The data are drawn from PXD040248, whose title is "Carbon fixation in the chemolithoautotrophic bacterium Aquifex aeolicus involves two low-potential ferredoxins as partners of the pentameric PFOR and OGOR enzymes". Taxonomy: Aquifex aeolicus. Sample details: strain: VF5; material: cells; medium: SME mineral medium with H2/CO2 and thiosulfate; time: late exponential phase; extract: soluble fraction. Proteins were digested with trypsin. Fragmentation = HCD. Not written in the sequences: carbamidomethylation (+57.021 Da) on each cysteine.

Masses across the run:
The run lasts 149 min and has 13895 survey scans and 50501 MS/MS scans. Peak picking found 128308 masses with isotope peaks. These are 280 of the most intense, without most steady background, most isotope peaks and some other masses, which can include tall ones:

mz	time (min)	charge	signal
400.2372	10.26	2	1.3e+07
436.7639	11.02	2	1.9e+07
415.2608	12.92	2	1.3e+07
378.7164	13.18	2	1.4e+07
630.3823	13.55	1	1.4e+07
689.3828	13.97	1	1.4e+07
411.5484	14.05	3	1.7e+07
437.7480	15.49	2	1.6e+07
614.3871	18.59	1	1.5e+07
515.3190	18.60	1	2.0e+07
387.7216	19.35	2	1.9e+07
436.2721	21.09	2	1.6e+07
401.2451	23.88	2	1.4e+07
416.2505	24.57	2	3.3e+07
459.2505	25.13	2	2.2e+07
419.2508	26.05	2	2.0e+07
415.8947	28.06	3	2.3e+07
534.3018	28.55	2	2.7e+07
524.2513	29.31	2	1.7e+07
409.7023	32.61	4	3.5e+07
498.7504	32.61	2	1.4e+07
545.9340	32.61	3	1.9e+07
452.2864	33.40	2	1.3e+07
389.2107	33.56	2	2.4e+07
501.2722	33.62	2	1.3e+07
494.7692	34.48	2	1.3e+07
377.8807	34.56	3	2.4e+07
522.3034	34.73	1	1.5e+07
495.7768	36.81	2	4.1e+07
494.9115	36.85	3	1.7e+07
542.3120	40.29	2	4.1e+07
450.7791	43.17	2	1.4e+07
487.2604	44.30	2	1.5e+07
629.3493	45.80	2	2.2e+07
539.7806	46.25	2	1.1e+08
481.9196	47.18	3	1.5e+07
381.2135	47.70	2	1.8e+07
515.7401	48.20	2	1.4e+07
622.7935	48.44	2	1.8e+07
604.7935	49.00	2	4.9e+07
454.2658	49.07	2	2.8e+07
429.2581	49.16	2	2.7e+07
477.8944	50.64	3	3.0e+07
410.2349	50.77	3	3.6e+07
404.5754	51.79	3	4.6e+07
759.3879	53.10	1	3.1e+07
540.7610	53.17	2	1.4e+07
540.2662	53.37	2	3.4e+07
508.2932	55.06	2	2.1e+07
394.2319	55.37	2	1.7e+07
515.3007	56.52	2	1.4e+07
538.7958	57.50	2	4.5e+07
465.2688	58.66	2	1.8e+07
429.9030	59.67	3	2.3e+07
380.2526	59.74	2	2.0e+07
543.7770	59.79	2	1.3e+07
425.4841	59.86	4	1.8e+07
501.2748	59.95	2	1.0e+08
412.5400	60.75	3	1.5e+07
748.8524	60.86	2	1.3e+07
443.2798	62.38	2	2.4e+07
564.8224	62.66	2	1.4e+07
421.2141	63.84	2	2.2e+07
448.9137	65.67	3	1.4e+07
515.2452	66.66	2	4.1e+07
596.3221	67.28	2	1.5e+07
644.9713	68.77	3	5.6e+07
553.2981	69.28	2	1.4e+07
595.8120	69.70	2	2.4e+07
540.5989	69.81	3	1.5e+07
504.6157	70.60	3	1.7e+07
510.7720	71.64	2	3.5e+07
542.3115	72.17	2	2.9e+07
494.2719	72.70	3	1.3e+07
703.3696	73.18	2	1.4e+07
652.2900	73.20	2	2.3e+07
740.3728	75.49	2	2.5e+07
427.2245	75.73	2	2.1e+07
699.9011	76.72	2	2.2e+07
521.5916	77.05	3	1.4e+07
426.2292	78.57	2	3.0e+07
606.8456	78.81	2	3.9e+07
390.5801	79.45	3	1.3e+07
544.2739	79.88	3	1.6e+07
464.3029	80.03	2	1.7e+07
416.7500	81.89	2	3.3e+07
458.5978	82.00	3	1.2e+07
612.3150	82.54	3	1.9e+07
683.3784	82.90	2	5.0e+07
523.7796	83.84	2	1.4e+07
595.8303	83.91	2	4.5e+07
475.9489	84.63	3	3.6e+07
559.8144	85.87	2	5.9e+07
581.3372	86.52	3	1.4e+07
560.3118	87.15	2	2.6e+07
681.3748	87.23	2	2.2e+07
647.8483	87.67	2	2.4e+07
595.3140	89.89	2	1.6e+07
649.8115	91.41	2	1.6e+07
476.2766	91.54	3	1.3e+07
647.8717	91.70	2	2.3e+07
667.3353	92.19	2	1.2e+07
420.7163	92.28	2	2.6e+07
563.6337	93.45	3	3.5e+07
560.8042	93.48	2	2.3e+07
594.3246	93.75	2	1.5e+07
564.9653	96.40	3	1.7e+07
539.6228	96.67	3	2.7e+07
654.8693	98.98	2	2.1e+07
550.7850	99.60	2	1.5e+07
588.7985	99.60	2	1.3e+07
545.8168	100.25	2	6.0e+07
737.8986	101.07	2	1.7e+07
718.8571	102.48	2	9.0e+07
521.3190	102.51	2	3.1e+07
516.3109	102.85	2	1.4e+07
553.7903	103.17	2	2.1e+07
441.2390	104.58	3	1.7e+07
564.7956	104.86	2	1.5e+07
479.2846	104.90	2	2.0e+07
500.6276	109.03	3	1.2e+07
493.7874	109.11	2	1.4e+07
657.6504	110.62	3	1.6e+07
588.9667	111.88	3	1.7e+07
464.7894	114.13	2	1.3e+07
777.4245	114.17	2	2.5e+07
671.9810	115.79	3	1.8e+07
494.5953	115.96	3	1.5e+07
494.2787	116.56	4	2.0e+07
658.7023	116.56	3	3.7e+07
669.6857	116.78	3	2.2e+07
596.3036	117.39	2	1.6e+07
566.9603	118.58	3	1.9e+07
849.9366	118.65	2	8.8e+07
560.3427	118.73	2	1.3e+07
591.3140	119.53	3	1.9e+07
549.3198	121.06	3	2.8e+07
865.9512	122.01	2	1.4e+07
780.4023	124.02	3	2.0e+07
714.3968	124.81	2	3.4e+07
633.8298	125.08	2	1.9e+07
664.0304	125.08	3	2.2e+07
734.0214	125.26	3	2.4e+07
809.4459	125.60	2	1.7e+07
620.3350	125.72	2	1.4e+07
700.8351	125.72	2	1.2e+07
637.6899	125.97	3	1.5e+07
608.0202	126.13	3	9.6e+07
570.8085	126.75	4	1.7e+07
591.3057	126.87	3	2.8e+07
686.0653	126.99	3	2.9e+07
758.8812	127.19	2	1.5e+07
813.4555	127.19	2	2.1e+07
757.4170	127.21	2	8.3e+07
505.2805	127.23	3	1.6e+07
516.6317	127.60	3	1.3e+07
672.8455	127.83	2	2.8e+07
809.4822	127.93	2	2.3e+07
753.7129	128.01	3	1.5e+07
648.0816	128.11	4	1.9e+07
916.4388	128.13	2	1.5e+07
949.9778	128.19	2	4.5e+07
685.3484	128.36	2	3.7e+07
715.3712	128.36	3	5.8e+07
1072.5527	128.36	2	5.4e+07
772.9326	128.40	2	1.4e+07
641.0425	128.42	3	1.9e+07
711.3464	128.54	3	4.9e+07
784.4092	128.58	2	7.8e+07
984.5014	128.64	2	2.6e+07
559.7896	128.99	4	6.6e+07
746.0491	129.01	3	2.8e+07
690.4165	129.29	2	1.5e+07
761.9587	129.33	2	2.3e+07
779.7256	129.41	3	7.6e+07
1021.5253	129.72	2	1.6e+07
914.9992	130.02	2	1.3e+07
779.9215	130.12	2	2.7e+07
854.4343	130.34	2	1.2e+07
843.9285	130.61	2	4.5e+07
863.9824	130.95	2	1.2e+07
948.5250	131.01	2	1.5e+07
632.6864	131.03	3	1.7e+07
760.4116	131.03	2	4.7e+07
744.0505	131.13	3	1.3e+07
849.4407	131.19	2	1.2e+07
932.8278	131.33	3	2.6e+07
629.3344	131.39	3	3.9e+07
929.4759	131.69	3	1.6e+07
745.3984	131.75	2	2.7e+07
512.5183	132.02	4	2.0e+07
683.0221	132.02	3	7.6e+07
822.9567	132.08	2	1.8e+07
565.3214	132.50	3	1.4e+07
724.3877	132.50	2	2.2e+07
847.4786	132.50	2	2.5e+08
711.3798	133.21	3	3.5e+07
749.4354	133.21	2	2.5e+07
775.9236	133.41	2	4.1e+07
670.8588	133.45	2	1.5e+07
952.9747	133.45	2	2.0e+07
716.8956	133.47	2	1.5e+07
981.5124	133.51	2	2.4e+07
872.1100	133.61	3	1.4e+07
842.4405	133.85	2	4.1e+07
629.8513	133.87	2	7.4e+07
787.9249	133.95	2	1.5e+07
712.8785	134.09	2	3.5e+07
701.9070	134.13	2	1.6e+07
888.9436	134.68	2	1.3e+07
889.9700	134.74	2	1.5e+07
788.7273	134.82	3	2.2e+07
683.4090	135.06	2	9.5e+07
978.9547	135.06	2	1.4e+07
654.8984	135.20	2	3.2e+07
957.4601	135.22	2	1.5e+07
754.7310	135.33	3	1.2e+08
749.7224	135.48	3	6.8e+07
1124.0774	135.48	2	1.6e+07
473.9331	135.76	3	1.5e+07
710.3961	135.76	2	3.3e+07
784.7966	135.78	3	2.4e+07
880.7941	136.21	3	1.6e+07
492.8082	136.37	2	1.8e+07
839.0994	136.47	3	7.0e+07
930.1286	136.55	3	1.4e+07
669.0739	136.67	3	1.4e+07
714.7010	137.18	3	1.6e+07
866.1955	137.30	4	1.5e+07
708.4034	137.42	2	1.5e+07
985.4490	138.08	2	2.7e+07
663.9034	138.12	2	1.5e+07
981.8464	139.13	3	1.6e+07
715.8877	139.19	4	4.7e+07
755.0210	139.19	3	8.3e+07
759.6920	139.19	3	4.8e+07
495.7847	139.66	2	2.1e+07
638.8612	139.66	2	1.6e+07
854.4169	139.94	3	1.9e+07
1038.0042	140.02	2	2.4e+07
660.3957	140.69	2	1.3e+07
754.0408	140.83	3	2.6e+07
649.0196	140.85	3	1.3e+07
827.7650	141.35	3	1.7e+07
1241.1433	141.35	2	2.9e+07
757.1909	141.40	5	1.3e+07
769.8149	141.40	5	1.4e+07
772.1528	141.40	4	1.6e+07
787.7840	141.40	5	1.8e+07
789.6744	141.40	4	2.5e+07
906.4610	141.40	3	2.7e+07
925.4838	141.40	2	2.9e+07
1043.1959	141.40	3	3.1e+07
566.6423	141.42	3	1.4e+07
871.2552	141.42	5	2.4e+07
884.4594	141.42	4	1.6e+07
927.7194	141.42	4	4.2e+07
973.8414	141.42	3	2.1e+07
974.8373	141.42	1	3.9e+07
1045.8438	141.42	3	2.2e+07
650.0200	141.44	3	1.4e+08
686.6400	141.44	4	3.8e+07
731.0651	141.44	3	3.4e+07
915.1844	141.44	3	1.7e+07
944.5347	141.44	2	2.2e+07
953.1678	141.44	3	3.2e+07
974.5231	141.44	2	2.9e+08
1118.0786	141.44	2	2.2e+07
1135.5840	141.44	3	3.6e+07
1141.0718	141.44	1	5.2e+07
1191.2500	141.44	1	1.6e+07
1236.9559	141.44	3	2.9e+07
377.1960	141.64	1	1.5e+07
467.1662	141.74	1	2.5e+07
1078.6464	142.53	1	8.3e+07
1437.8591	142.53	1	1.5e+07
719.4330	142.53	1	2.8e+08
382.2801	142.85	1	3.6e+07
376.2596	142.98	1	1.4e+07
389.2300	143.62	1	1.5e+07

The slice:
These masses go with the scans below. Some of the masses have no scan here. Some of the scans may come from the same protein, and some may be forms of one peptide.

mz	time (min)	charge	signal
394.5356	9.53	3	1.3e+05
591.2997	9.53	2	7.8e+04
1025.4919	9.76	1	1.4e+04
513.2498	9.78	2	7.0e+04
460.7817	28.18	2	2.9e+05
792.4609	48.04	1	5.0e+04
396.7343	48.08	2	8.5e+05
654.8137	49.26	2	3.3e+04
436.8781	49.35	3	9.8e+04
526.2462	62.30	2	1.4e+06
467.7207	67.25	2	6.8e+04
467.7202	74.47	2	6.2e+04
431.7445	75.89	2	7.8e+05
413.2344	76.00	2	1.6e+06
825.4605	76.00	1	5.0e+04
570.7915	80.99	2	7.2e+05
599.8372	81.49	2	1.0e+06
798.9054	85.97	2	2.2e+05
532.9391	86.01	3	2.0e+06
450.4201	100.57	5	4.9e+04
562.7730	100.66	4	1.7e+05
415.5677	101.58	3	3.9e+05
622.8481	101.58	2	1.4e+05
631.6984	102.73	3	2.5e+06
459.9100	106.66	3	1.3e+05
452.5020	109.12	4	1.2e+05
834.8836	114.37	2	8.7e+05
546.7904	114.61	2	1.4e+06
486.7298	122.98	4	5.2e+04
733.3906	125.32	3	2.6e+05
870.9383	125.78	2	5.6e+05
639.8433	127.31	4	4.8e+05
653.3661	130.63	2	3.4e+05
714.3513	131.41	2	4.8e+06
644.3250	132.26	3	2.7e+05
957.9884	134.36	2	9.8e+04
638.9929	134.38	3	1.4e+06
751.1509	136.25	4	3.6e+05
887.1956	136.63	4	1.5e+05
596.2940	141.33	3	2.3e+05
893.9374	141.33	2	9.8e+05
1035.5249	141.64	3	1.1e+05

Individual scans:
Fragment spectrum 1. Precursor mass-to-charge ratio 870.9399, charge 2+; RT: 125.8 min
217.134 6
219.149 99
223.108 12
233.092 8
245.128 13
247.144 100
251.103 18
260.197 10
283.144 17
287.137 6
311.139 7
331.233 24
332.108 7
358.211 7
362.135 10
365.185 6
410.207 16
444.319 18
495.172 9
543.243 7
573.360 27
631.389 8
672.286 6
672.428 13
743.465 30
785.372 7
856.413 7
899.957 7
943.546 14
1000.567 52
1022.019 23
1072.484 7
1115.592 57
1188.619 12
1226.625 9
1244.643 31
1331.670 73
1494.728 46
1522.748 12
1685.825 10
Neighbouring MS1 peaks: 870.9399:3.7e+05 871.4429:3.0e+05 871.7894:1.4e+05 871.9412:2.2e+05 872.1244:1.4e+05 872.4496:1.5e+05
Sequence: VFYSEDGAEAVEIAIK (prob. 0.95)
Ion assignments: 219.149 [a2] | 223.108 [internal-YS-CO] | 233.092 [internal-YS-H2O] | 247.144 [b2] | 251.103 [internal-YS] | 260.197 [y2] | 283.144 [internal-FY-CO] | 311.139 [internal-FY] | 331.233 [y3] | 332.108 [internal-SED] | 410.207 [b3] | 444.319 [y4] | 495.172 [internal-YSED] | 573.360 [y5] | 672.428 [y6] | 743.465 [y7] | 943.546 [y9] | 1000.567 [y10] | 1115.592 [y11] | 1226.625 [y12-H2O] | 1244.643 [y12] | 1331.670 [y13] | 1494.728 [y14]

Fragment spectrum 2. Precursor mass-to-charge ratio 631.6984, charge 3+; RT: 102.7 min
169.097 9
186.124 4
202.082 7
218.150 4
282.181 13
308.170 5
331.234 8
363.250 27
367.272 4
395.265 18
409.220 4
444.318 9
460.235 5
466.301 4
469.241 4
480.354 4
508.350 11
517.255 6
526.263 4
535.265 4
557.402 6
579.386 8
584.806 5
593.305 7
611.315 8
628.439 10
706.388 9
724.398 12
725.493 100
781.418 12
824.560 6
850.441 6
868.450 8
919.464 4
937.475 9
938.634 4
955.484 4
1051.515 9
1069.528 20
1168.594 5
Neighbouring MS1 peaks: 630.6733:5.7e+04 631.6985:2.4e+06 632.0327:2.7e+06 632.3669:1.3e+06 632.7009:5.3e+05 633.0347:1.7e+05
Sequence: VAHTTTLGSSNVPAILLAK (prob. 0.99)
Ion assignments: 169.097 [internal-PA] | 202.082 [internal-SN] | 218.150 [y2] | 282.181 [internal-PAI] | 308.170 [b3] | 331.234 [y3] | 363.250 [y7++] | 395.265 [internal-PAIL] | 409.220 [b4] | 444.318 [y4] | 469.241 [b10-H2O++] | 508.350 [internal-PAILL] | 526.263 [b11-H2O++] | 535.265 [b11++] | 557.402 [y5] | 579.386 [internal-PAILLA] | 584.806 [b12++] | 593.305 [b6-H2O] | 611.315 [b6] | 628.439 [y6] | 706.388 [b7-H2O] | 724.398 [b7] | 725.493 [y7] | 781.418 [b8] | 824.560 [y8] | 850.441 [b9-H2O] | 868.450 [b9] | 937.475 [b10-H2O] | 955.484 [b10] | 1051.515 [b11-H2O] | 1069.528 [b11] | 1168.594 [b12]

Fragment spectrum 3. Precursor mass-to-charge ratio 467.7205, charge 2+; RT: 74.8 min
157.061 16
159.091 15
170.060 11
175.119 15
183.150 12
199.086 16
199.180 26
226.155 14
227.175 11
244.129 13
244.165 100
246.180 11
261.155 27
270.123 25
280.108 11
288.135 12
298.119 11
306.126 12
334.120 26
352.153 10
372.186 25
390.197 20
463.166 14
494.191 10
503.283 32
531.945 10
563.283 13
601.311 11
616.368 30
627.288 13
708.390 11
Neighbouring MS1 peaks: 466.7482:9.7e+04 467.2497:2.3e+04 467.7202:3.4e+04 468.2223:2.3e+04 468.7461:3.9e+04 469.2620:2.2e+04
Sequence: M[Oxidation]WELDPK (prob. 0.95)
Ion assignments: 159.091 [imm(W)] | 226.155 [y2-H2O] | 244.165 [y2] | 270.123 [b2-CH4SO] | 306.126 [a2] | 334.120 [b2] | 463.166 [b3] | 601.311 [y5]

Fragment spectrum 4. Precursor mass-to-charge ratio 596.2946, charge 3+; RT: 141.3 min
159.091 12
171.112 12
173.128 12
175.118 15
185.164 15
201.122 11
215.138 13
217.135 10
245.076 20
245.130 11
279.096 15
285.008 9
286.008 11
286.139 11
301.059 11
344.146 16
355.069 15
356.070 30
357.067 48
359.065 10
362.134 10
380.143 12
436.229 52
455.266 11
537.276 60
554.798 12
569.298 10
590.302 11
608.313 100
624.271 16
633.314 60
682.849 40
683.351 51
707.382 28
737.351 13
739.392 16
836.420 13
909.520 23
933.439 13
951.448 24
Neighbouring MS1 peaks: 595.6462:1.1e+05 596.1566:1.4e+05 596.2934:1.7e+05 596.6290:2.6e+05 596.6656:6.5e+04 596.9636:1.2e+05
Sequence: YDTLMIVDEVATGFGR (prob. 0.99)
Ion assignments: 171.112 [internal-VA] | 175.118 [y1] | 215.138 [internal-TL] | 217.135 [internal-LM-CO] | 245.076 [internal-DE] | 245.130 [internal-LM] | 279.096 [b2] | 344.146 [internal-VDE] | 362.134 [b3-H2O] | 380.143 [b3] | 436.229 [y4] | 537.276 [y5] | 608.313 [y6] | 624.271 [b5] | 707.382 [y7] | 737.351 [b6] | 836.420 [b7] | 933.439 [b8-H2O] | 951.448 [b8]

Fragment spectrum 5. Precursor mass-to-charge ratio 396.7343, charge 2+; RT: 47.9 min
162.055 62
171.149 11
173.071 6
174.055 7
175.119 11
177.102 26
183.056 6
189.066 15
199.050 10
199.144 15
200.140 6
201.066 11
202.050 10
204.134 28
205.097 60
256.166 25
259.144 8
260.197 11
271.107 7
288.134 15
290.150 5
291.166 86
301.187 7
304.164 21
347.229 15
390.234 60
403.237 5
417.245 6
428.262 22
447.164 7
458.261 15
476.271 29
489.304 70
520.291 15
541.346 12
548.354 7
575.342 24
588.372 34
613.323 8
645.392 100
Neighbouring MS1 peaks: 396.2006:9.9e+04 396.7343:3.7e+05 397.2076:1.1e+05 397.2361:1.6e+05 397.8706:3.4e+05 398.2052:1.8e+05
Sequence: FGVVVSGK (prob. 0.99)
Ion assignments: 171.149 [internal-VV-CO] | 177.102 [a2] | 199.144 [internal-VV] | 204.134 [y2] | 205.097 [b2] | 256.166 [internal-GVV] | 291.166 [y3] | 304.164 [b3] | 390.234 [y4] | 403.237 [b4] | 489.304 [y5] | 588.372 [y6] | 645.392 [y7]

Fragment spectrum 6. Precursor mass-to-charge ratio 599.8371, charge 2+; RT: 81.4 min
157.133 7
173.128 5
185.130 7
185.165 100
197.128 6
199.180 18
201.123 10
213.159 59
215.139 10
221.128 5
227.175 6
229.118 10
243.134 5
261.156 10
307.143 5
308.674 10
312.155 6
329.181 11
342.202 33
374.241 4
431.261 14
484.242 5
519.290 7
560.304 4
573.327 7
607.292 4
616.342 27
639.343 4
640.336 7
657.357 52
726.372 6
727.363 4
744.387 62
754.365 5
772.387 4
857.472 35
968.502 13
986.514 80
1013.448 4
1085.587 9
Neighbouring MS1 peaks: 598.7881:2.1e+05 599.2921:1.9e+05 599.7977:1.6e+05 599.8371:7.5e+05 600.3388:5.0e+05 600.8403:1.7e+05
Sequence: LVEISPEGLNK (prob. 0.99)
Ion assignments: 173.128 [internal-IS-CO] | 185.165 [a2] | 201.123 [internal-IS] | 213.159 [b2] | 215.139 [internal-EI-CO] | 229.118 [internal-VE] | 243.134 [internal-EI] | 261.156 [y2] | 329.181 [y6++] | 342.202 [b3] | 374.241 [y3] | 431.261 [y4] | 560.304 [y5] | 639.343 [y6-H2O] | 640.336 [y6-NH3] | 657.357 [y6] | 726.372 [y7-H2O] | 727.363 [y7-NH3] | 744.387 [y7] | 857.472 [y8] | 968.502 [y9-H2O] | 986.514 [y9] | 1085.587 [y10]

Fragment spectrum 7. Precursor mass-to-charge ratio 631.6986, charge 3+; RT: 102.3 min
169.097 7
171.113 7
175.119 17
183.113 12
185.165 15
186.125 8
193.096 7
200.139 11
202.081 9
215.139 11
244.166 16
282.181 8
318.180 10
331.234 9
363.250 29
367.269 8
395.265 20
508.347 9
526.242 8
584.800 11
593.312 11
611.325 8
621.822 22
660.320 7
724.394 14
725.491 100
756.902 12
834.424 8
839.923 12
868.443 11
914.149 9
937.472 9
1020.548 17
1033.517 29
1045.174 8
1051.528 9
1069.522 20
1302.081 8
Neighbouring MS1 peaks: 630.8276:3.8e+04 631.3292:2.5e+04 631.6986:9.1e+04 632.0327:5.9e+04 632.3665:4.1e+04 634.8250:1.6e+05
The same precursor as scan 2 and at about the same time. Shared peaks include that scan's b7, b9, b11, b12++, y3, y7 and y7++.
Sequence: VAHTTTLGSSNVPAILLAK (prob. 0.90)
Ion assignments: 169.097 [internal-PA] | 171.113 [b2] | 200.139 [y2-H2O] | 202.081 [internal-SN] | 215.139 [internal-TL] | 282.181 [internal-PAI] | 331.234 [y3] | 363.250 [y7++] | 395.265 [internal-PAIL] | 508.347 [internal-PAILL] | 584.800 [b12++] | 593.312 [b6-H2O] | 724.394 [b7] | 725.491 [y7] | 868.443 [b9] | 937.472 [b10-H2O] | 1051.528 [b11-H2O] | 1069.522 [b11]

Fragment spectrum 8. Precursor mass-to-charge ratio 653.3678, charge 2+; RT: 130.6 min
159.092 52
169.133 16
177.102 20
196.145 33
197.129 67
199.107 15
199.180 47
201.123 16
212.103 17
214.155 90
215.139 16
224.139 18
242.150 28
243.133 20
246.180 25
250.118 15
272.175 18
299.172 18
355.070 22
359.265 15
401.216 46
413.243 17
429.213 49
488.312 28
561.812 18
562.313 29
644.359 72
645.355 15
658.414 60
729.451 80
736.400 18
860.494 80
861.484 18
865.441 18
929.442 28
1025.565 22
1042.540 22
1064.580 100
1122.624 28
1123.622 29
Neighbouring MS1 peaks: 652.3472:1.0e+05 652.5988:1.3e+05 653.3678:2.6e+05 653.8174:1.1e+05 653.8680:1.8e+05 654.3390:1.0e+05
Sequence: QLGFMAGIELVK (prob. 0.99)
Ion assignments: 214.155 [a2] | 215.139 [internal-IE-CO] | 224.139 [b2-H2O] | 242.150 [b2] | 243.133 [internal-IE] | 246.180 [y2] | 299.172 [b3] | 359.265 [y3] | 413.243 [internal-GIEL] | 429.213 [b4-NH3] | 488.312 [y4] | 644.359 [p-H2O++] | 658.414 [y6] | 729.451 [y7] | 860.494 [y8] | 1042.540 [b10-H2O] | 1064.580 [y10]

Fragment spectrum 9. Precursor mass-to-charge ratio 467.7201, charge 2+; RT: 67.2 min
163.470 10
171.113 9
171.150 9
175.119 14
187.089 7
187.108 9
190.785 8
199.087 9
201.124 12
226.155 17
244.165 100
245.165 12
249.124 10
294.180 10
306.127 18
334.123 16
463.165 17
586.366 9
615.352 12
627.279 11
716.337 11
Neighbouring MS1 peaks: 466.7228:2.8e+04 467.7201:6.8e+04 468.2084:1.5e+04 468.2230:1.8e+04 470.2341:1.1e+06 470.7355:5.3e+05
Same precursor as scan 3, but 8 min earlier. Shared peaks include that scan's b2, b3 and y2.
Sequence: M[Oxidation]WELDPK (prob. 0.95)
Ion assignments: 226.155 [y2-H2O] | 244.165 [y2] | 306.127 [a2] | 334.123 [b2] | 463.165 [b3] | 627.279 [b5-CH4SO]

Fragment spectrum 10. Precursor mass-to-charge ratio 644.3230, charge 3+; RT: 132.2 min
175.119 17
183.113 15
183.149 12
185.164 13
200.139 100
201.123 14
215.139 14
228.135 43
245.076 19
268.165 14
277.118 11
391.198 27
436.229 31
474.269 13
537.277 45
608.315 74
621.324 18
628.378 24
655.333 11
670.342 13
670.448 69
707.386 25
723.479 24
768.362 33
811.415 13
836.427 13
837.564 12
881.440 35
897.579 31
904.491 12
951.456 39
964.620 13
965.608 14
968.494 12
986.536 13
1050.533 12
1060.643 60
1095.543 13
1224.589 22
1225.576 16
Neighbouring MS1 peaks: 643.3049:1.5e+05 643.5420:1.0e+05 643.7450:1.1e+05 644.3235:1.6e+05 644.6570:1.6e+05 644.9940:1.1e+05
Against scan 4, the neutral mass is about 144.09 Da heavier. The peaks in common include that scan's y1, y4, y5, y6 and y7. Shifted by that mass: that scan's b5 to 768.362 (b6 here), b6 to 881.440 (b7 here), b8 to 1095.543 (b9 here).
Sequence: KYDTLM[Oxidation]IVDEVATGFGR (prob. 0.99)
Ion assignments: 175.119 [y1] | 436.229 [y4] | 537.277 [y5] | 608.315 [y6] | 621.324 [b5] | 707.386 [y7] | 768.362 [b6] | 836.427 [y8] | 881.440 [b7] | 951.456 [y9] | 1050.533 [y10] | 1095.543 [b9] | 1224.589 [b10]
Probable co-eluting peptide: NLYNIPLSILK, 2+, precursor 644.39. Ions: 228.135 [b2] | 391.198 [b3] | 670.448 [y6] | 897.579 [y8] | 1060.643 [y9]

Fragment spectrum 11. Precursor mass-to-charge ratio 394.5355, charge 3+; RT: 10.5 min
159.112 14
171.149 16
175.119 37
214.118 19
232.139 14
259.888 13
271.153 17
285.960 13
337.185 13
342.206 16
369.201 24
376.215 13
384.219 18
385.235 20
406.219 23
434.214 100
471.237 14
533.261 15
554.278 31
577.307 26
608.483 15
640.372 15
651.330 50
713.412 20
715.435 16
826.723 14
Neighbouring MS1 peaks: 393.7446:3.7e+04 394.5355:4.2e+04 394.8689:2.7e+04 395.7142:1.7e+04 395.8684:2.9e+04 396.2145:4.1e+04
Sequence: RNYPPGQHGR (prob. 0.99)
Ion assignments: 175.119 [y1] | 232.139 [y2] | 271.153 [b2] | 369.201 [y3] | 406.219 [a3] | 434.214 [b3] | 554.278 [y5] | 651.330 [y6]

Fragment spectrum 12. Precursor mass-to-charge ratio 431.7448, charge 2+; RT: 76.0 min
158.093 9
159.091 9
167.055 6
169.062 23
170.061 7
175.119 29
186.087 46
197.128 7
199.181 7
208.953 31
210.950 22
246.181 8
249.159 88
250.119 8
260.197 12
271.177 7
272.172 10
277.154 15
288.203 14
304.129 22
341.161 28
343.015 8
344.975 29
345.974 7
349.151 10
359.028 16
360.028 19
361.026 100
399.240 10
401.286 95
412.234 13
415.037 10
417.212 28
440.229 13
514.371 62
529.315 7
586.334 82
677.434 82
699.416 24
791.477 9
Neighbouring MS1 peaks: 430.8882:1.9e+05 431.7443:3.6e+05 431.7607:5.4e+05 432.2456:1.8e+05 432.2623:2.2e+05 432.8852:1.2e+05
Sequence: YIGPWVK (prob. 0.90)
Ion assignments: 159.091 [imm(W)] | 246.181 [y2] | 249.159 [a2] | 277.154 [b2] | 341.161 [internal-GPW] | 440.229 [internal-GPWV] | 529.315 [y4] | 586.334 [y5] | 699.416 [y6]
Probable co-eluting peptide: ANYILLR, 2+, precursor 431.76. Ions: 175.119 [y1] | 186.087 [b2] | 288.203 [y2] | 349.151 [b3] | 401.286 [y3] | 514.371 [y4] | 677.434 [y5] | 791.477 [y6]

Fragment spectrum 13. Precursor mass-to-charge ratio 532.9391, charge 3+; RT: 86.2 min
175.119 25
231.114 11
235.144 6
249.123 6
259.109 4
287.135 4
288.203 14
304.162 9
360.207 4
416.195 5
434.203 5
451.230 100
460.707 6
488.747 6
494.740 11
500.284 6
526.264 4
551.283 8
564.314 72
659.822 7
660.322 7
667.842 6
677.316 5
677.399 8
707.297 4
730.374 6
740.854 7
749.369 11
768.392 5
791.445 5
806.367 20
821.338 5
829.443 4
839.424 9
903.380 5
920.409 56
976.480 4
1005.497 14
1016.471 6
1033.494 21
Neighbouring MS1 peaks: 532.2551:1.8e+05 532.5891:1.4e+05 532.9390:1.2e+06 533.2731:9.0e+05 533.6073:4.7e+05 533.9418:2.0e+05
Sequence: VYREEENLIFER (prob. 0.99)
Ion assignments: 175.119 [y1] | 235.144 [a2] | 287.135 [y2-NH3] | 304.162 [y2] | 434.203 [y3-NH3] | 451.230 [y3] | 460.707 [b7++] | 564.314 [y4] | 667.842 [y10++] | 677.399 [y5] | 740.854 [y11-NH3++] | 749.369 [y11++] | 791.445 [y6] | 806.367 [b6] | 903.380 [b7-NH3] | 920.409 [b7] | 1005.497 [a8] | 1016.471 [b8-NH3] | 1033.494 [b8]
Probable co-eluting peptide: EFGGEVHAEISYTR, 3+, precursor 532.25. Ions: 526.264 [y4] | 768.392 [y6] | 839.424 [y7] | 976.480 [y8]

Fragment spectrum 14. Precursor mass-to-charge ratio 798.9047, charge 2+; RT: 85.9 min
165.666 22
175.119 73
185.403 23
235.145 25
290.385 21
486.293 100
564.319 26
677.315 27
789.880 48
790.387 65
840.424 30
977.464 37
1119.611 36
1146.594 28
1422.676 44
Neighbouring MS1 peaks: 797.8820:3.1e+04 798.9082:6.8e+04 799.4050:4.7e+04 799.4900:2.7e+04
Sequence: VYREEENLIFER (prob. 0.90)
Ion assignments: 175.119 [y1] | 235.145 [a2] | 564.319 [y4] | 677.315 [b5] | 790.387 [p-NH3++] | 1146.594 [b9] | 1422.676 [b11]

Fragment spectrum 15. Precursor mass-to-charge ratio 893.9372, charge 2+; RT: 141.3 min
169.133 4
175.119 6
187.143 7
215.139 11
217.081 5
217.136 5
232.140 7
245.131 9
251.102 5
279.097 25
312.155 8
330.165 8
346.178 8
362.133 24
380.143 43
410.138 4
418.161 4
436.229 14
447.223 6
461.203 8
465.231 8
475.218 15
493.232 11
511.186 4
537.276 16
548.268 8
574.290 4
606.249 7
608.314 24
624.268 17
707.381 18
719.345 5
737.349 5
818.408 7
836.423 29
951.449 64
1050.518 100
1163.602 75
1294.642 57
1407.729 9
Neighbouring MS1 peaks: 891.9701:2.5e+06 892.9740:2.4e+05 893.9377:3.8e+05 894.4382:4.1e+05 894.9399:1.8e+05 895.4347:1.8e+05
Same neutral mass as scan 4, at another charge and at about the same time. The peaks in common include that scan's b6, b7, b8, y1, y4, y5, y6 and y7.
Sequence: YDTLMIVDEVATGFGR (prob. 0.99)
Ion assignments: 175.119 [y1] | 187.143 [internal-TL-CO] | 215.139 [internal-TL] | 217.081 [internal-DT] | 217.136 [internal-LM-CO] | 232.140 [y2] | 245.131 [internal-LM] | 251.102 [a2] | 279.097 [b2] | 312.155 [internal-DTL-H2O] | 330.165 [internal-DTL] | 346.178 [internal-TLM] | 362.133 [b3-H2O] | 380.143 [b3] | 436.229 [y4] | 461.203 [internal-DTLM] | 465.231 [a4] | 475.218 [b4-H2O] | 493.232 [b4] | 537.276 [y5] | 608.314 [y6] | 624.268 [b5] | 707.381 [y7] | 719.345 [b6-H2O] | 737.349 [b6] | 818.408 [b7-H2O] | 836.423 [b7] | 951.449 [b8] | 1050.518 [y10] | 1163.602 [y11] | 1294.642 [y12] | 1407.729 [y13]

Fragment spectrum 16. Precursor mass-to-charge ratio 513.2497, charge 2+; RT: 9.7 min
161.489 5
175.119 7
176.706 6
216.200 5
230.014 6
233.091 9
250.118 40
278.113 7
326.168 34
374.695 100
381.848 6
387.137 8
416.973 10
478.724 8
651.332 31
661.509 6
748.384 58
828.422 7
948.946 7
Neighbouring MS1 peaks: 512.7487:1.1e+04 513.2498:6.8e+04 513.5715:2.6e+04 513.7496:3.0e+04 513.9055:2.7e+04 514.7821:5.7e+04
Against scan 11, this peptide measures about 156.10 Da lighter. Shared peaks include that scan's y1 and y6. Moved by the same mass: that scan's b3 to 278.113 (b2 here).
Sequence: NYPPGQHGR (prob. 0.90)
Ion assignments: 175.119 [y1] | 250.118 [a2] | 278.113 [b2] | 326.168 [y6++] | 374.695 [y7++] | 651.332 [y6] | 748.384 [y7]

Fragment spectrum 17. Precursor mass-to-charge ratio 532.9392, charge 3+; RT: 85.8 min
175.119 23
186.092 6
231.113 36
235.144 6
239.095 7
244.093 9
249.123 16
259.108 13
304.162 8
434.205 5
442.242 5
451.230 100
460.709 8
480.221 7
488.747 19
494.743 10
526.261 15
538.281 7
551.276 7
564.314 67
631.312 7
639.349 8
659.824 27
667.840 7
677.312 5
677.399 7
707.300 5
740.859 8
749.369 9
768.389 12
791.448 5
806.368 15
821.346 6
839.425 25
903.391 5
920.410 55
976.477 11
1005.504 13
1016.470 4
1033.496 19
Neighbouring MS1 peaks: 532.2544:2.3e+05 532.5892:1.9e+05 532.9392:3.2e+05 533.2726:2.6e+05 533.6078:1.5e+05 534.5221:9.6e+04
The same precursor as scan 13 and at about the same time. Shared peaks include scan 13's y1, y2, y3, y4, y5, y6, y10++ and y11++.
Sequence: VYREEENLIFER (prob. 0.99)
Ion assignments: 175.119 [y1] | 235.144 [a2] | 244.093 [internal-EN] | 304.162 [y2] | 434.205 [y3-NH3] | 451.230 [y3] | 460.709 [b7++] | 564.314 [y4] | 667.840 [y10++] | 677.399 [y5] | 740.859 [y11-NH3++] | 749.369 [y11++] | 791.448 [y6] | 806.368 [b6] | 903.391 [b7-NH3] | 920.410 [b7] | 1005.504 [a8] | 1016.470 [b8-NH3] | 1033.496 [b8]
Probable co-eluting peptide: EFGGEVHAEISYTR, 3+, precursor 532.25. Ions: 526.261 [y4] | 639.349 [y5] | 768.389 [y6] | 839.425 [y7]

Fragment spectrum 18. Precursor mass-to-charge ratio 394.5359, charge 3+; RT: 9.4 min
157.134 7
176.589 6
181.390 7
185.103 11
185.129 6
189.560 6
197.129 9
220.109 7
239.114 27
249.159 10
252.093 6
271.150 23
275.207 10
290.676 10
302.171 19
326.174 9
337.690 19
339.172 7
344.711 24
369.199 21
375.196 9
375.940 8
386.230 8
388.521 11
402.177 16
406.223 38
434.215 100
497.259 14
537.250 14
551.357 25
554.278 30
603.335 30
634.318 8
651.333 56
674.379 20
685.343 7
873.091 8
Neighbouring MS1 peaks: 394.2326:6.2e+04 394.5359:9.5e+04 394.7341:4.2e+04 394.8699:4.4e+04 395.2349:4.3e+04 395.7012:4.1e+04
Same precursor as scan 11. The peaks in common include scan 11's b2, b3, y3, y5 and y6.
Sequence: RNYPPGQHGR (prob. 0.99)
Ion assignments: 176.589 [y3-NH3++] | 185.103 [y3++] | 271.150 [b2] | 326.174 [y6++] | 369.199 [y3] | 406.223 [a3] | 434.215 [b3] | 497.259 [y4] | 537.250 [y5-NH3] | 554.278 [y5] | 651.333 [y6] | 685.343 [b6]

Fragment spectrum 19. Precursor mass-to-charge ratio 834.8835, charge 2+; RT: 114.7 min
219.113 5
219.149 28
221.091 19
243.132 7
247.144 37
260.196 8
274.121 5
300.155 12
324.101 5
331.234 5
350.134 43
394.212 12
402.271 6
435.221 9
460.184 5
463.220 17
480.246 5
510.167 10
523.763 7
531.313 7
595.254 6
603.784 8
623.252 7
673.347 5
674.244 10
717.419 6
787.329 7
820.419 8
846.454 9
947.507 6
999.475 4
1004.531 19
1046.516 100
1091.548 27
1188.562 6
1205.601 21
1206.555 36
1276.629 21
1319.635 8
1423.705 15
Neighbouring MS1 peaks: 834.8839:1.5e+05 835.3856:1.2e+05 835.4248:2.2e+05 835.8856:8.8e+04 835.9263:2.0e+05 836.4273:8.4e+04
Sequence: YGELCPECTADLLK (prob. 0.90)
Ion assignments: 221.091 [b2] | 243.132 [internal-EL] | 260.196 [y2] | 274.121 [internal-LC] | 300.155 [internal-GEL] | 350.134 [b3] | 435.221 [a4] | 460.184 [internal-GELC] | 463.220 [b4] | 523.763 [y9++] | 595.254 [y10-NH3++] | 603.784 [y10++] | 623.252 [b5] | 674.244 [internal-PECTAD] | 820.419 [y7] | 1046.516 [y9] | 1206.555 [y10] | 1319.635 [y11]
Probable co-eluting peptide: VFFANSGTESVEAAIK, 2+, precursor 835.43. Ions: 247.144 [b2] | 331.234 [y3] | 394.212 [b3] | 402.271 [y4] | 531.313 [y5] | 846.454 [y8] | 947.507 [y9] | 1004.531 [y10] | 1205.601 [y12] | 1423.705 [y14]

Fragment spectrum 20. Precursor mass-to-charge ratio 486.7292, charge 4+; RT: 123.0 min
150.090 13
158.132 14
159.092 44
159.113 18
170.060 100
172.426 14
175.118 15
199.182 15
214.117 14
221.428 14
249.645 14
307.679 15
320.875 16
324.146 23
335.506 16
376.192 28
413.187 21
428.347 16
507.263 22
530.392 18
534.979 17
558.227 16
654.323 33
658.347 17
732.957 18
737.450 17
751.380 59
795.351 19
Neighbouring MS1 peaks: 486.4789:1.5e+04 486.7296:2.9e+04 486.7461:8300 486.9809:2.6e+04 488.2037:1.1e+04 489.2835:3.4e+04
Sequence: WDKEYFWHPFTQMK with an M+1 precursor (prob. 0.60)
Ion assignments: 159.092 [imm(W)] | 376.192 [y6++] | 413.187 [b3-NH3] | 507.263 [y4] | 654.323 [y5] | 751.380 [y6]

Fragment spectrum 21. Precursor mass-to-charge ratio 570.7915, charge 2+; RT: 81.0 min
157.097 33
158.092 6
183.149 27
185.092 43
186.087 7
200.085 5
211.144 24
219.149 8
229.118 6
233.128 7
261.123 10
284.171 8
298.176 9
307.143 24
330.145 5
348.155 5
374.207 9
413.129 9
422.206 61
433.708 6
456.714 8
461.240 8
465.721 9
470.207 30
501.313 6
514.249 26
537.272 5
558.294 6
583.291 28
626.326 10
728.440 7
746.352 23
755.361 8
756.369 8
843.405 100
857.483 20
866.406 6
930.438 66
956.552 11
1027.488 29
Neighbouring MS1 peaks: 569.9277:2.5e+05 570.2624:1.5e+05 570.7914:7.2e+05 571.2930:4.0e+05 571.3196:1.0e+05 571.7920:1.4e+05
Sequence: LPSPYLYCK (prob. 0.99)
Ion assignments: 157.097 [internal-PS-CO] | 183.149 [a2] | 185.092 [internal-PS] | 211.144 [b2] | 233.128 [internal-PY-CO] | 261.123 [internal-PY] | 298.176 [b3] | 307.143 [y2] | 330.145 [internal-SPY-H2O] | 348.155 [internal-SPY] | 374.207 [internal-PYL] | 422.206 [y6++] | 456.714 [y7-H2O++] | 461.240 [internal-SPYL] | 465.721 [y7++] | 470.207 [y3] | 514.249 [y8++] | 537.272 [internal-PYLY] | 558.294 [b5] | 583.291 [y4] | 746.352 [y5] | 843.405 [y6] | 930.438 [y7] | 1027.488 [y8]

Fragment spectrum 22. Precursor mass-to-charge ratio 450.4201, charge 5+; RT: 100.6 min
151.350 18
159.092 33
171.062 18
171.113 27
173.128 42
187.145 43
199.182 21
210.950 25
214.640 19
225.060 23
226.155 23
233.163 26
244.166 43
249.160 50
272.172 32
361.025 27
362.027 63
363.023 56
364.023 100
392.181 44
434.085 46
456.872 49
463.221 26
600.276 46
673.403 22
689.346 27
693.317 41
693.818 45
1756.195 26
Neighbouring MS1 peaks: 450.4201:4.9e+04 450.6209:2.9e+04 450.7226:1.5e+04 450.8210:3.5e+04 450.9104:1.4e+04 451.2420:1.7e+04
Sequence: YIDAISSLWCNVHGHNHPK (prob. 0.90)
Ion assignments: 159.092 [imm(W)] | 226.155 [y2-H2O] | 244.166 [y2] | 249.160 [a2] | 392.181 [b3] | 463.221 [b4] | 600.276 [y10++] | 689.346 [y6] | 693.317 [y11++] | 693.818 [y11++ isotope]

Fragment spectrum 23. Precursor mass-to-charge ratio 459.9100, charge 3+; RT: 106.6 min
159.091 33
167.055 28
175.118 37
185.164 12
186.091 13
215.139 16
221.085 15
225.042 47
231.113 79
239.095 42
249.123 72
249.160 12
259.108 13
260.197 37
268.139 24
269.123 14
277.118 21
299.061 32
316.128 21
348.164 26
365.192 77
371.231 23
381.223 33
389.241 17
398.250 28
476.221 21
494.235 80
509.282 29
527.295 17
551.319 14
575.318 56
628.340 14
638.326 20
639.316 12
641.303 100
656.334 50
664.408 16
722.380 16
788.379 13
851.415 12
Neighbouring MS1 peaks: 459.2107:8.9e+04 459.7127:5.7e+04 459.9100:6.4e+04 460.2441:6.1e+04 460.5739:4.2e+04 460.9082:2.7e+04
Sequence: ERLQEFWELK (prob. 0.99)
Ion assignments: 159.091 [imm(W)] | 260.197 [y2] | 268.139 [b2-H2O] | 269.123 [b2-NH3] | 371.231 [y3-H2O] | 381.223 [b3-H2O] | 389.241 [y3] | 398.250 [internal-RLQ] | 509.282 [b4-H2O] | 527.295 [b4] | 575.318 [y4] | 628.340 [a5] | 638.326 [b5-H2O] | 639.316 [b5-NH3] | 656.334 [b5] | 722.380 [y5] | 851.415 [y6]

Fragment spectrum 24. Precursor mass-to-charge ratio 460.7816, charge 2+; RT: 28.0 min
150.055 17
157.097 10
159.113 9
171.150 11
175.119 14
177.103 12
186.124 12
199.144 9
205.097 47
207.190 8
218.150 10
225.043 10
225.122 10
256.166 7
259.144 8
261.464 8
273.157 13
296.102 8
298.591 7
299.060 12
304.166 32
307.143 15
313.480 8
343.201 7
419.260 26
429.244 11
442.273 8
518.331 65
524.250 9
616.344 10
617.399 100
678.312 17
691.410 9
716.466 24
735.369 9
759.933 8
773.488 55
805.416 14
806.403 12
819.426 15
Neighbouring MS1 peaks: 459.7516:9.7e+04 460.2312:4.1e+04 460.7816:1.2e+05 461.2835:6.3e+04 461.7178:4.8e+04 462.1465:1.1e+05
Relative to scan 5, the neutral mass is about 128.09 Da heavier. The peaks in common include that scan's b2 and b3. Moved by the same mass: that scan's y3 to 419.260 (y4 here), y4 to 518.331 (y5 here), y5 to 617.399 (y6 here), y6 to 716.466 (y7 here), y7 to 773.488 (y8 here).
Sequence: FGVVVSGKK (prob. 0.99)
Ion assignments: 157.097 [internal-GV] | 171.150 [internal-VV-CO] | 177.103 [a2] | 186.124 [internal-GK] | 199.144 [internal-VV] | 205.097 [b2] | 256.166 [internal-GVV] | 273.157 [internal-SGK] | 304.166 [b3] | 419.260 [y4] | 518.331 [y5] | 617.399 [y6] | 716.466 [y7] | 773.488 [y8]

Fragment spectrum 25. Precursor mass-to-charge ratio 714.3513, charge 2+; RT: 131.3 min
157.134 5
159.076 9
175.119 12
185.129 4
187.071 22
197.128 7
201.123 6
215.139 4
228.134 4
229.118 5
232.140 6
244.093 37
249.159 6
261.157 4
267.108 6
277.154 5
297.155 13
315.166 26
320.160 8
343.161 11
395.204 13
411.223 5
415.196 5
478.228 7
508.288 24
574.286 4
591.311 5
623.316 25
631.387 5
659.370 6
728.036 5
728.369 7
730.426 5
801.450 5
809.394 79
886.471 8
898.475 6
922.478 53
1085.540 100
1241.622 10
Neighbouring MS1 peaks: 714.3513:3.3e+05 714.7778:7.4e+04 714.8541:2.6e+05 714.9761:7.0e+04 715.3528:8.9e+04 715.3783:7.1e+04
Sequence: GEGVYLWDIYGR (prob. 0.99)
Ion assignments: 159.076 [a2] | 175.119 [y1] | 187.071 [b2] | 201.123 [internal-DI-CO] | 229.118 [internal-DI] | 232.140 [y2] | 244.093 [b3] | 249.159 [internal-YL-CO] | 277.154 [internal-YL] | 315.166 [a4] | 320.160 [internal-GVY] | 343.161 [b4] | 395.204 [y3] | 415.196 [internal-LWD] | 508.288 [y4] | 623.316 [y5] | 809.394 [y6] | 922.478 [y7] | 1085.540 [y8] | 1241.622 [y10]

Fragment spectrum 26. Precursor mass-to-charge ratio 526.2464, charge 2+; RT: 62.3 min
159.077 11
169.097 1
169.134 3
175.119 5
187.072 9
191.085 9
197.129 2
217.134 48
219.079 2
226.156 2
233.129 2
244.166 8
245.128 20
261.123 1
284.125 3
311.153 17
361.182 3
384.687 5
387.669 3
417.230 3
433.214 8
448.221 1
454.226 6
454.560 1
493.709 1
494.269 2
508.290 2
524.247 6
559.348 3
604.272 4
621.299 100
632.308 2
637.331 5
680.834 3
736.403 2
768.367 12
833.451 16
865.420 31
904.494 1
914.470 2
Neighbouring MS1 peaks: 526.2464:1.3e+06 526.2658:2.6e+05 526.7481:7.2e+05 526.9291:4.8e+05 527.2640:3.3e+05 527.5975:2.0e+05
Sequence: GEPFPYGER (prob. 0.99)
Ion assignments: 159.077 [a2] | 175.119 [y1] | 187.072 [b2] | 217.134 [internal-PF-CO] | 233.129 [internal-PY-CO] | 245.128 [internal-PF] | 261.123 [internal-PY] | 284.125 [b3] | 311.153 [y5++] | 361.182 [y3] | 384.687 [y6++] | 433.214 [y7++] | 524.247 [y4] | 604.272 [y5-NH3] | 621.299 [y5] | 768.367 [y6] | 865.420 [y7]
Probable co-eluting peptide: M[Oxidation]APVEAYVR, 2+, precursor 526.27. Ions: 219.079 [b2] | 508.290 [y4] | 637.331 [y5] | 736.403 [y6] | 833.451 [y7] | 904.494 [y8]

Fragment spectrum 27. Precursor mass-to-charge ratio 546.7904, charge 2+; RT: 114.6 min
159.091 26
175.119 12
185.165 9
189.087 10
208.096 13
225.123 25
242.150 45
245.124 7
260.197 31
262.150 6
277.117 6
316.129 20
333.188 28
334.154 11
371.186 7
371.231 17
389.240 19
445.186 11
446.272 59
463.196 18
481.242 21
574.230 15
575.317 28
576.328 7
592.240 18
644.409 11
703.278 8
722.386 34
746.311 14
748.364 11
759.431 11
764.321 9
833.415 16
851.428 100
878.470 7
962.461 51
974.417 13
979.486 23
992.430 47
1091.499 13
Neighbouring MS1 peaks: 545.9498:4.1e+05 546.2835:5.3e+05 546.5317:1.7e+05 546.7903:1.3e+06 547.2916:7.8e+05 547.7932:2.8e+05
Against scan 23, the neutral mass is about 285.14 Da lighter. Recurring here: scan 23's y2, y3, y4, y5 and y6. Moved by the same mass: that scan's b4 to 242.150 (b2 here).
Sequence: LQEFWELK (prob. 0.99)
Ion assignments: 159.091 [imm(W)] | 225.123 [b2-NH3] | 242.150 [b2] | 260.197 [y2] | 277.117 [internal-EF] | 316.129 [internal-WE] | 334.154 [internal-FW] | 371.231 [y3-H2O] | 389.240 [y3] | 445.186 [internal-EFW-H2O] | 463.196 [internal-EFW] | 481.242 [y7-H2O++] | 575.317 [y4] | 592.240 [internal-EFWE] | 722.386 [y5] | 833.415 [y6-H2O] | 851.428 [y6] | 962.461 [y7-NH3] | 979.486 [y7]
Probable co-eluting peptide: EDERYALDVVLASR, 3+, precursor 545.95. Ions: 175.119 [y1] | 262.150 [y2] | 333.188 [y3] | 446.272 [y4] | 644.409 [y6] | 759.431 [y7] | 764.321 [b6] | 992.430 [b8] | 1091.499 [b9]

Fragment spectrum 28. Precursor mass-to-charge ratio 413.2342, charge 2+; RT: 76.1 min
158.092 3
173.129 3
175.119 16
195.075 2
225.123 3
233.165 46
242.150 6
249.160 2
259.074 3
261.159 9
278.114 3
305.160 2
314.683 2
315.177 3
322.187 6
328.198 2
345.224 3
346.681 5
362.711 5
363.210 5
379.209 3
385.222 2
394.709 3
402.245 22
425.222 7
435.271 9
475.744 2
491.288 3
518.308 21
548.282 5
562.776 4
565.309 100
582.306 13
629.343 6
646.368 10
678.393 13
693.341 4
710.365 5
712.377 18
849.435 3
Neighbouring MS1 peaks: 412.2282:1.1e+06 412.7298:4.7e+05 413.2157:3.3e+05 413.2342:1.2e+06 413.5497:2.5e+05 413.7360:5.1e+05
Sequence: FLYGGLR (prob. 0.99)
Ion assignments: 158.092 [y1-NH3] | 175.119 [y1] | 233.165 [a2] | 261.159 [b2] | 278.114 [internal-YGG] | 328.198 [y3-NH3] | 345.224 [y3] | 385.222 [y4-NH3] | 402.245 [y4] | 548.282 [y5-NH3] | 565.309 [y5] | 678.393 [y6]

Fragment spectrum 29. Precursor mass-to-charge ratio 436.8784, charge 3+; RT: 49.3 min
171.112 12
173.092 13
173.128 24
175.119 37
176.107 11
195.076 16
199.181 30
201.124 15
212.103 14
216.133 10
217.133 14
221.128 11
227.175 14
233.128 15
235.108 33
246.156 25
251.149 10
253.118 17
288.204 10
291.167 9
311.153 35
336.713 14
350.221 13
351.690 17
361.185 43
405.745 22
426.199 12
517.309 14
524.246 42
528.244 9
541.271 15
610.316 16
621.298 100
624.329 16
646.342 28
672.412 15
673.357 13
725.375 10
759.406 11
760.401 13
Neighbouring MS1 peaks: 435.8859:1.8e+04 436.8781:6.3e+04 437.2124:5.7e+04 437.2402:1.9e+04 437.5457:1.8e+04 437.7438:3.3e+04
Compared with scan 26, the neutral mass is about 257.14 Da heavier. Recurring here: scan 26's y1, y3, y4, y5 and y5++. Moved by the same mass: that scan's b3 to 541.271 (b5 here).
Sequence: EKGEPFPYGER (prob. 0.90)
Ion assignments: 175.119 [y1] | 311.153 [y5++] | 361.185 [y3] | 426.199 [b4-H2O] | 524.246 [y4] | 541.271 [b5] | 621.298 [y5]

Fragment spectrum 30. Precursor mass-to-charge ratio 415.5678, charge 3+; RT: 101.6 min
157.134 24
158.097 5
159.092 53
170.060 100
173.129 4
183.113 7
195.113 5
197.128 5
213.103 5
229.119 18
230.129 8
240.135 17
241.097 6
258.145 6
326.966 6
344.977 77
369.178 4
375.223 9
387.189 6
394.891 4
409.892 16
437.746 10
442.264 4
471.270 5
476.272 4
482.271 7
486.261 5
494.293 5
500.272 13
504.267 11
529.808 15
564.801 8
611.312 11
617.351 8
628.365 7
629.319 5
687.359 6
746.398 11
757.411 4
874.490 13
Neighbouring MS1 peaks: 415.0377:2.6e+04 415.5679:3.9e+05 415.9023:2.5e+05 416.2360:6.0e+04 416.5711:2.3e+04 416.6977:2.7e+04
Sequence: WAIKELEKEV (prob. 0.99)
Ion assignments: 159.092 [imm(W)] | 229.119 [y2-H2O] | 230.129 [a2] | 369.178 [internal-EKE-H2O] | 375.223 [y3] | 387.189 [internal-EKE] | 409.892 [p-NH3+++] | 437.746 [y7++] | 442.264 [internal-AIKE] | 482.271 [b4-NH3] | 486.261 [y4-H2O] | 494.293 [y8++] | 500.272 [internal-KELE] | 504.267 [y4] | 529.808 [y9++] | 611.312 [b5-NH3] | 617.351 [y5] | 746.398 [y6] | 874.490 [y7]

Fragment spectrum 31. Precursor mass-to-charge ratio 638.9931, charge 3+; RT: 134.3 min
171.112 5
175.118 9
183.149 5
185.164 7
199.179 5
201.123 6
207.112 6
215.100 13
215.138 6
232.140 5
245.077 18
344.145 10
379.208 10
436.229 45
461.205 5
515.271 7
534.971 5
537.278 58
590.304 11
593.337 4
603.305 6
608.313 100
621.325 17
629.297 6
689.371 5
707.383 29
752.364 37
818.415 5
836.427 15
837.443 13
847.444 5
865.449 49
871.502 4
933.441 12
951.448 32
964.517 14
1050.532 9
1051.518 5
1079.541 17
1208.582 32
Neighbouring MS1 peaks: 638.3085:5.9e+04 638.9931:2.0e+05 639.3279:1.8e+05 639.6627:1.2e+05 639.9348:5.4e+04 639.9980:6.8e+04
Against scan 10, this peptide measures about 15.99 Da lighter. Shared peaks include scan 10's b5, y1, y4, y5, y6, y7, y8 and y9. Shifted by that mass: scan 10's b6 to 752.364, b7 to 865.449, b9 to 1079.541, b10 to 1208.582.
Sequence: KYDTLMIVDEVATGFGR (prob. 0.99)
Ion assignments: 171.112 [internal-VA] | 175.118 [y1] | 215.138 [internal-TL] | 232.140 [y2] | 245.077 [internal-DE] | 344.145 [internal-VDE] | 379.208 [y3] | 436.229 [y4] | 461.205 [internal-DTLM] | 537.278 [y5] | 590.304 [y6-H2O] | 608.313 [y6] | 621.325 [b5] | 689.371 [y7-H2O] | 707.383 [y7] | 752.364 [b6] | 818.415 [y8-H2O] | 836.427 [y8] | 847.444 [b7-H2O] | 865.449 [b7] | 933.441 [y9-H2O] | 951.448 [y9] | 964.517 [b8] | 1079.541 [b9] | 1208.582 [b10]

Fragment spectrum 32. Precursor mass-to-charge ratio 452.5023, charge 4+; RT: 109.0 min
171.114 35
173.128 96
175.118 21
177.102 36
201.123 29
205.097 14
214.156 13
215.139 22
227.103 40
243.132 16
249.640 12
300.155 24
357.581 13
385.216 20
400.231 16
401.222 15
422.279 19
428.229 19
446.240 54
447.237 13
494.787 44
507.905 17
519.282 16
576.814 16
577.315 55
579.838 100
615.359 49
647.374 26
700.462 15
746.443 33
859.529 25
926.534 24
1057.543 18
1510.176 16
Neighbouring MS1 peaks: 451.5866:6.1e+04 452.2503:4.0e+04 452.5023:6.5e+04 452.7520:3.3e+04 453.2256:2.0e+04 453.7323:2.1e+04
Sequence: QLGFMAGIELVKDKEK with an M+1 precursor (prob. 0.99)
Ion assignments: 214.156 [a2] | 300.155 [internal-GIE] | 428.229 [b4-H2O] | 446.240 [b4] | 494.787 [y8++] | 519.282 [y4] | 579.838 [y10++] | 615.359 [y11++] | 647.374 [y5] | 746.443 [y6] | 859.529 [y7]

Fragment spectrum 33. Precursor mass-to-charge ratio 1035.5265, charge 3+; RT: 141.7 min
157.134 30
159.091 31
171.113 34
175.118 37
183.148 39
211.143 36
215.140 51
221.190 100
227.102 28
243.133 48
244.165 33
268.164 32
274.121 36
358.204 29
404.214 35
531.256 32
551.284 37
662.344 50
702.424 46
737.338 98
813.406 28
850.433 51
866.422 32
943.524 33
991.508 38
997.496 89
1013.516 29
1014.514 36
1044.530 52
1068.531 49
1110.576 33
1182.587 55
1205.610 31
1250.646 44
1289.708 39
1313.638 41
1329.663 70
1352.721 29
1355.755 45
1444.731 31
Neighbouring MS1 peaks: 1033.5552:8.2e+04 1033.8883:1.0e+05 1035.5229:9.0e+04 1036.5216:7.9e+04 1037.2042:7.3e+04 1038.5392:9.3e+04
Sequence: GITGGYLPLAATLTTDEVFNAFLGEFGEAK with an M+2 precursor (prob. 0.90)
Ion assignments: 171.113 [b2] | 244.165 [a3] | 404.214 [y4] | 531.256 [b6-H2O] | 551.284 [y5] | 662.344 [b7] | 737.338 [y7] | 850.433 [y8] | 943.524 [b10] | 997.496 [y9] | 1068.531 [y10] | 1182.587 [y11] | 1329.663 [y12]

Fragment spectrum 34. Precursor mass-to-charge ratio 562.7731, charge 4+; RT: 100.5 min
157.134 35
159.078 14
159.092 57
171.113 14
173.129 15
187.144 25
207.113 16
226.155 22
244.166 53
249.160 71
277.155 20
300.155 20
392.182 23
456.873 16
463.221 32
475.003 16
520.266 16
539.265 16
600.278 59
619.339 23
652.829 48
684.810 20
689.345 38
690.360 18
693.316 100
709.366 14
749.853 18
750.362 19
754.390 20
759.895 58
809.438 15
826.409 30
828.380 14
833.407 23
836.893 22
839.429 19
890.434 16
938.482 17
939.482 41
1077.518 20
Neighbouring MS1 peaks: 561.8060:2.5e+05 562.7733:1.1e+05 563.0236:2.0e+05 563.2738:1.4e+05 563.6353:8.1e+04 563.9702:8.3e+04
Same neutral mass as scan 22, in a different charge state and at about the same time. Recurring here: that scan's b3, b4, y2, y6, y10++ and y11++.
Sequence: YIDAISSLWCNVHGHNHPK (prob. 0.99)
Ion assignments: 159.092 [imm(W)] | 226.155 [y2-H2O] | 244.166 [y2] | 249.160 [a2] | 277.155 [b2] | 300.155 [internal-IDA] | 392.182 [b3] | 463.221 [b4] | 520.266 [y9++] | 600.278 [y10++] | 684.810 [y11-NH3++] | 689.345 [y6] | 693.316 [y11++] | 749.853 [y12++] | 750.362 [b7] | 826.409 [y7] | 828.380 [y14-NH3++] | 836.893 [y14++]

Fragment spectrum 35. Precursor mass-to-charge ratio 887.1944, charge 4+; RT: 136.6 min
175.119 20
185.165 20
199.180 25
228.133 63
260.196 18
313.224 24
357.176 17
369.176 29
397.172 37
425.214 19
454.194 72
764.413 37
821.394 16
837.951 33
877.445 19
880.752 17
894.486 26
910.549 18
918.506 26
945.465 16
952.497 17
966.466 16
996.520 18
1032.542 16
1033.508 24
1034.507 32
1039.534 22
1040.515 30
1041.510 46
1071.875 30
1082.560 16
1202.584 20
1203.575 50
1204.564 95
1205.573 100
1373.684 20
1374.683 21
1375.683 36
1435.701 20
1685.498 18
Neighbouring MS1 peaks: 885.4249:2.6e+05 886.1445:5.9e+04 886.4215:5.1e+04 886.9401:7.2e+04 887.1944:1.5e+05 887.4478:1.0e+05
Sequence: no peptide assigned

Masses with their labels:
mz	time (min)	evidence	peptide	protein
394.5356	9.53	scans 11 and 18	RNYPPGQHGR	rpsD
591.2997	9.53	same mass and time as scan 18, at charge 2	RNYPPGQHGR	rpsD
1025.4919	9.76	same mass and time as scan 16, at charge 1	NYPPGQHGR	rpsD
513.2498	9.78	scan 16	NYPPGQHGR	rpsD
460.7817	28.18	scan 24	FGVVVSGKK	rpsD
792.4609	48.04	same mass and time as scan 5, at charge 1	FGVVVSGK	rpsD
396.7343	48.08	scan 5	FGVVVSGK	rpsD
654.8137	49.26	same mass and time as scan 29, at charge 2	EKGEPFPYGER	bioA
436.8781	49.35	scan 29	EKGEPFPYGER	bioA
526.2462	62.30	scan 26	GEPFPYGER	bioA
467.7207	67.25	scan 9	M[Oxidation]WELDPK	bioA
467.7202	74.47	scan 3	M[Oxidation]WELDPK	bioA
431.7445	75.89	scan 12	YIGPWVK	rpsD
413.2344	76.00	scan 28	FLYGGLR	rpsD
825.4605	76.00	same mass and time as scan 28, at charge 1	FLYGGLR	rpsD
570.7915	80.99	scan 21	LPSPYLYCK	bioA
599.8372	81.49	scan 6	LVEISPEGLNK	bioA
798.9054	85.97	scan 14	VYREEENLIFER	bioA
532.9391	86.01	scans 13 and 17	VYREEENLIFER	bioA
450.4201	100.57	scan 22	YIDAISSLWCNVHGHNHPK	bioA
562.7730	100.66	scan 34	YIDAISSLWCNVHGHNHPK	bioA
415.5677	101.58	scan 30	WAIKELEKEV	bioA
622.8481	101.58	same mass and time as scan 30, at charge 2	WAIKELEKEV	bioA
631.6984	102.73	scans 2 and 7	VAHTTTLGSSNVPAILLAK	bioA
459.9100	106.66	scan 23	ERLQEFWELK	bioA
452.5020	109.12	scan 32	QLGFMAGIELVKDKEK with an M+1 precursor	bioA
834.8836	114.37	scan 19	YGELCPECTADLLK	bioA
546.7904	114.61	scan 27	LQEFWELK	bioA
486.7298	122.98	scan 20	WDKEYFWHPFTQMK with an M+1 precursor (uncertain)	bioA, if the peptide is right
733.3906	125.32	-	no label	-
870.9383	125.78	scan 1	VFYSEDGAEAVEIAIK	bioA
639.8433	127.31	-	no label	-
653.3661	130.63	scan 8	QLGFMAGIELVK	bioA
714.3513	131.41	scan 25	GEGVYLWDIYGR	bioA
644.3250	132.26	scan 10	KYDTLM[Oxidation]IVDEVATGFGR	bioA
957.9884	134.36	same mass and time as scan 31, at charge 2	KYDTLMIVDEVATGFGR	bioA
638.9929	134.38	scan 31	KYDTLMIVDEVATGFGR	bioA
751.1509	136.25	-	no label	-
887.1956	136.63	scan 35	no label	-
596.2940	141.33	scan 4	YDTLMIVDEVATGFGR	bioA
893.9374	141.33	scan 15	YDTLMIVDEVATGFGR	bioA
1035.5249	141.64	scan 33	GITGGYLPLAATLTTDEVFNAFLGEFGEAK with an M+2 precursor	bioA

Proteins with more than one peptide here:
- Scans 1, 2, 3, 4, 6, 7, 8, 9, 10, 13, 14, 15, 17, 19, 21, 22, 23, 25, 26, 27, 29, 30, 31, 32, 33 and 34: 19 peptides of Adenosylmethionine-8-amino-7-oxononanoate aminotransferase (bioA, O66557). These scans cover residues 1-7, 26-49, 51-69, 81-99, 101-127, 181-189, 192-205, 249-265, 287-316, 359-368, 375-399 and 444-453 of its 453 residues. Scan 20 may belong here too.
- Scans 5, 11, 12, 16, 18, 24 and 28: 6 peptides of Small ribosomal subunit protein uS4 (rpsD, O66484). These scans cover residues 4-10, 15-23, 32-41 and 64-70 of its 211 residues.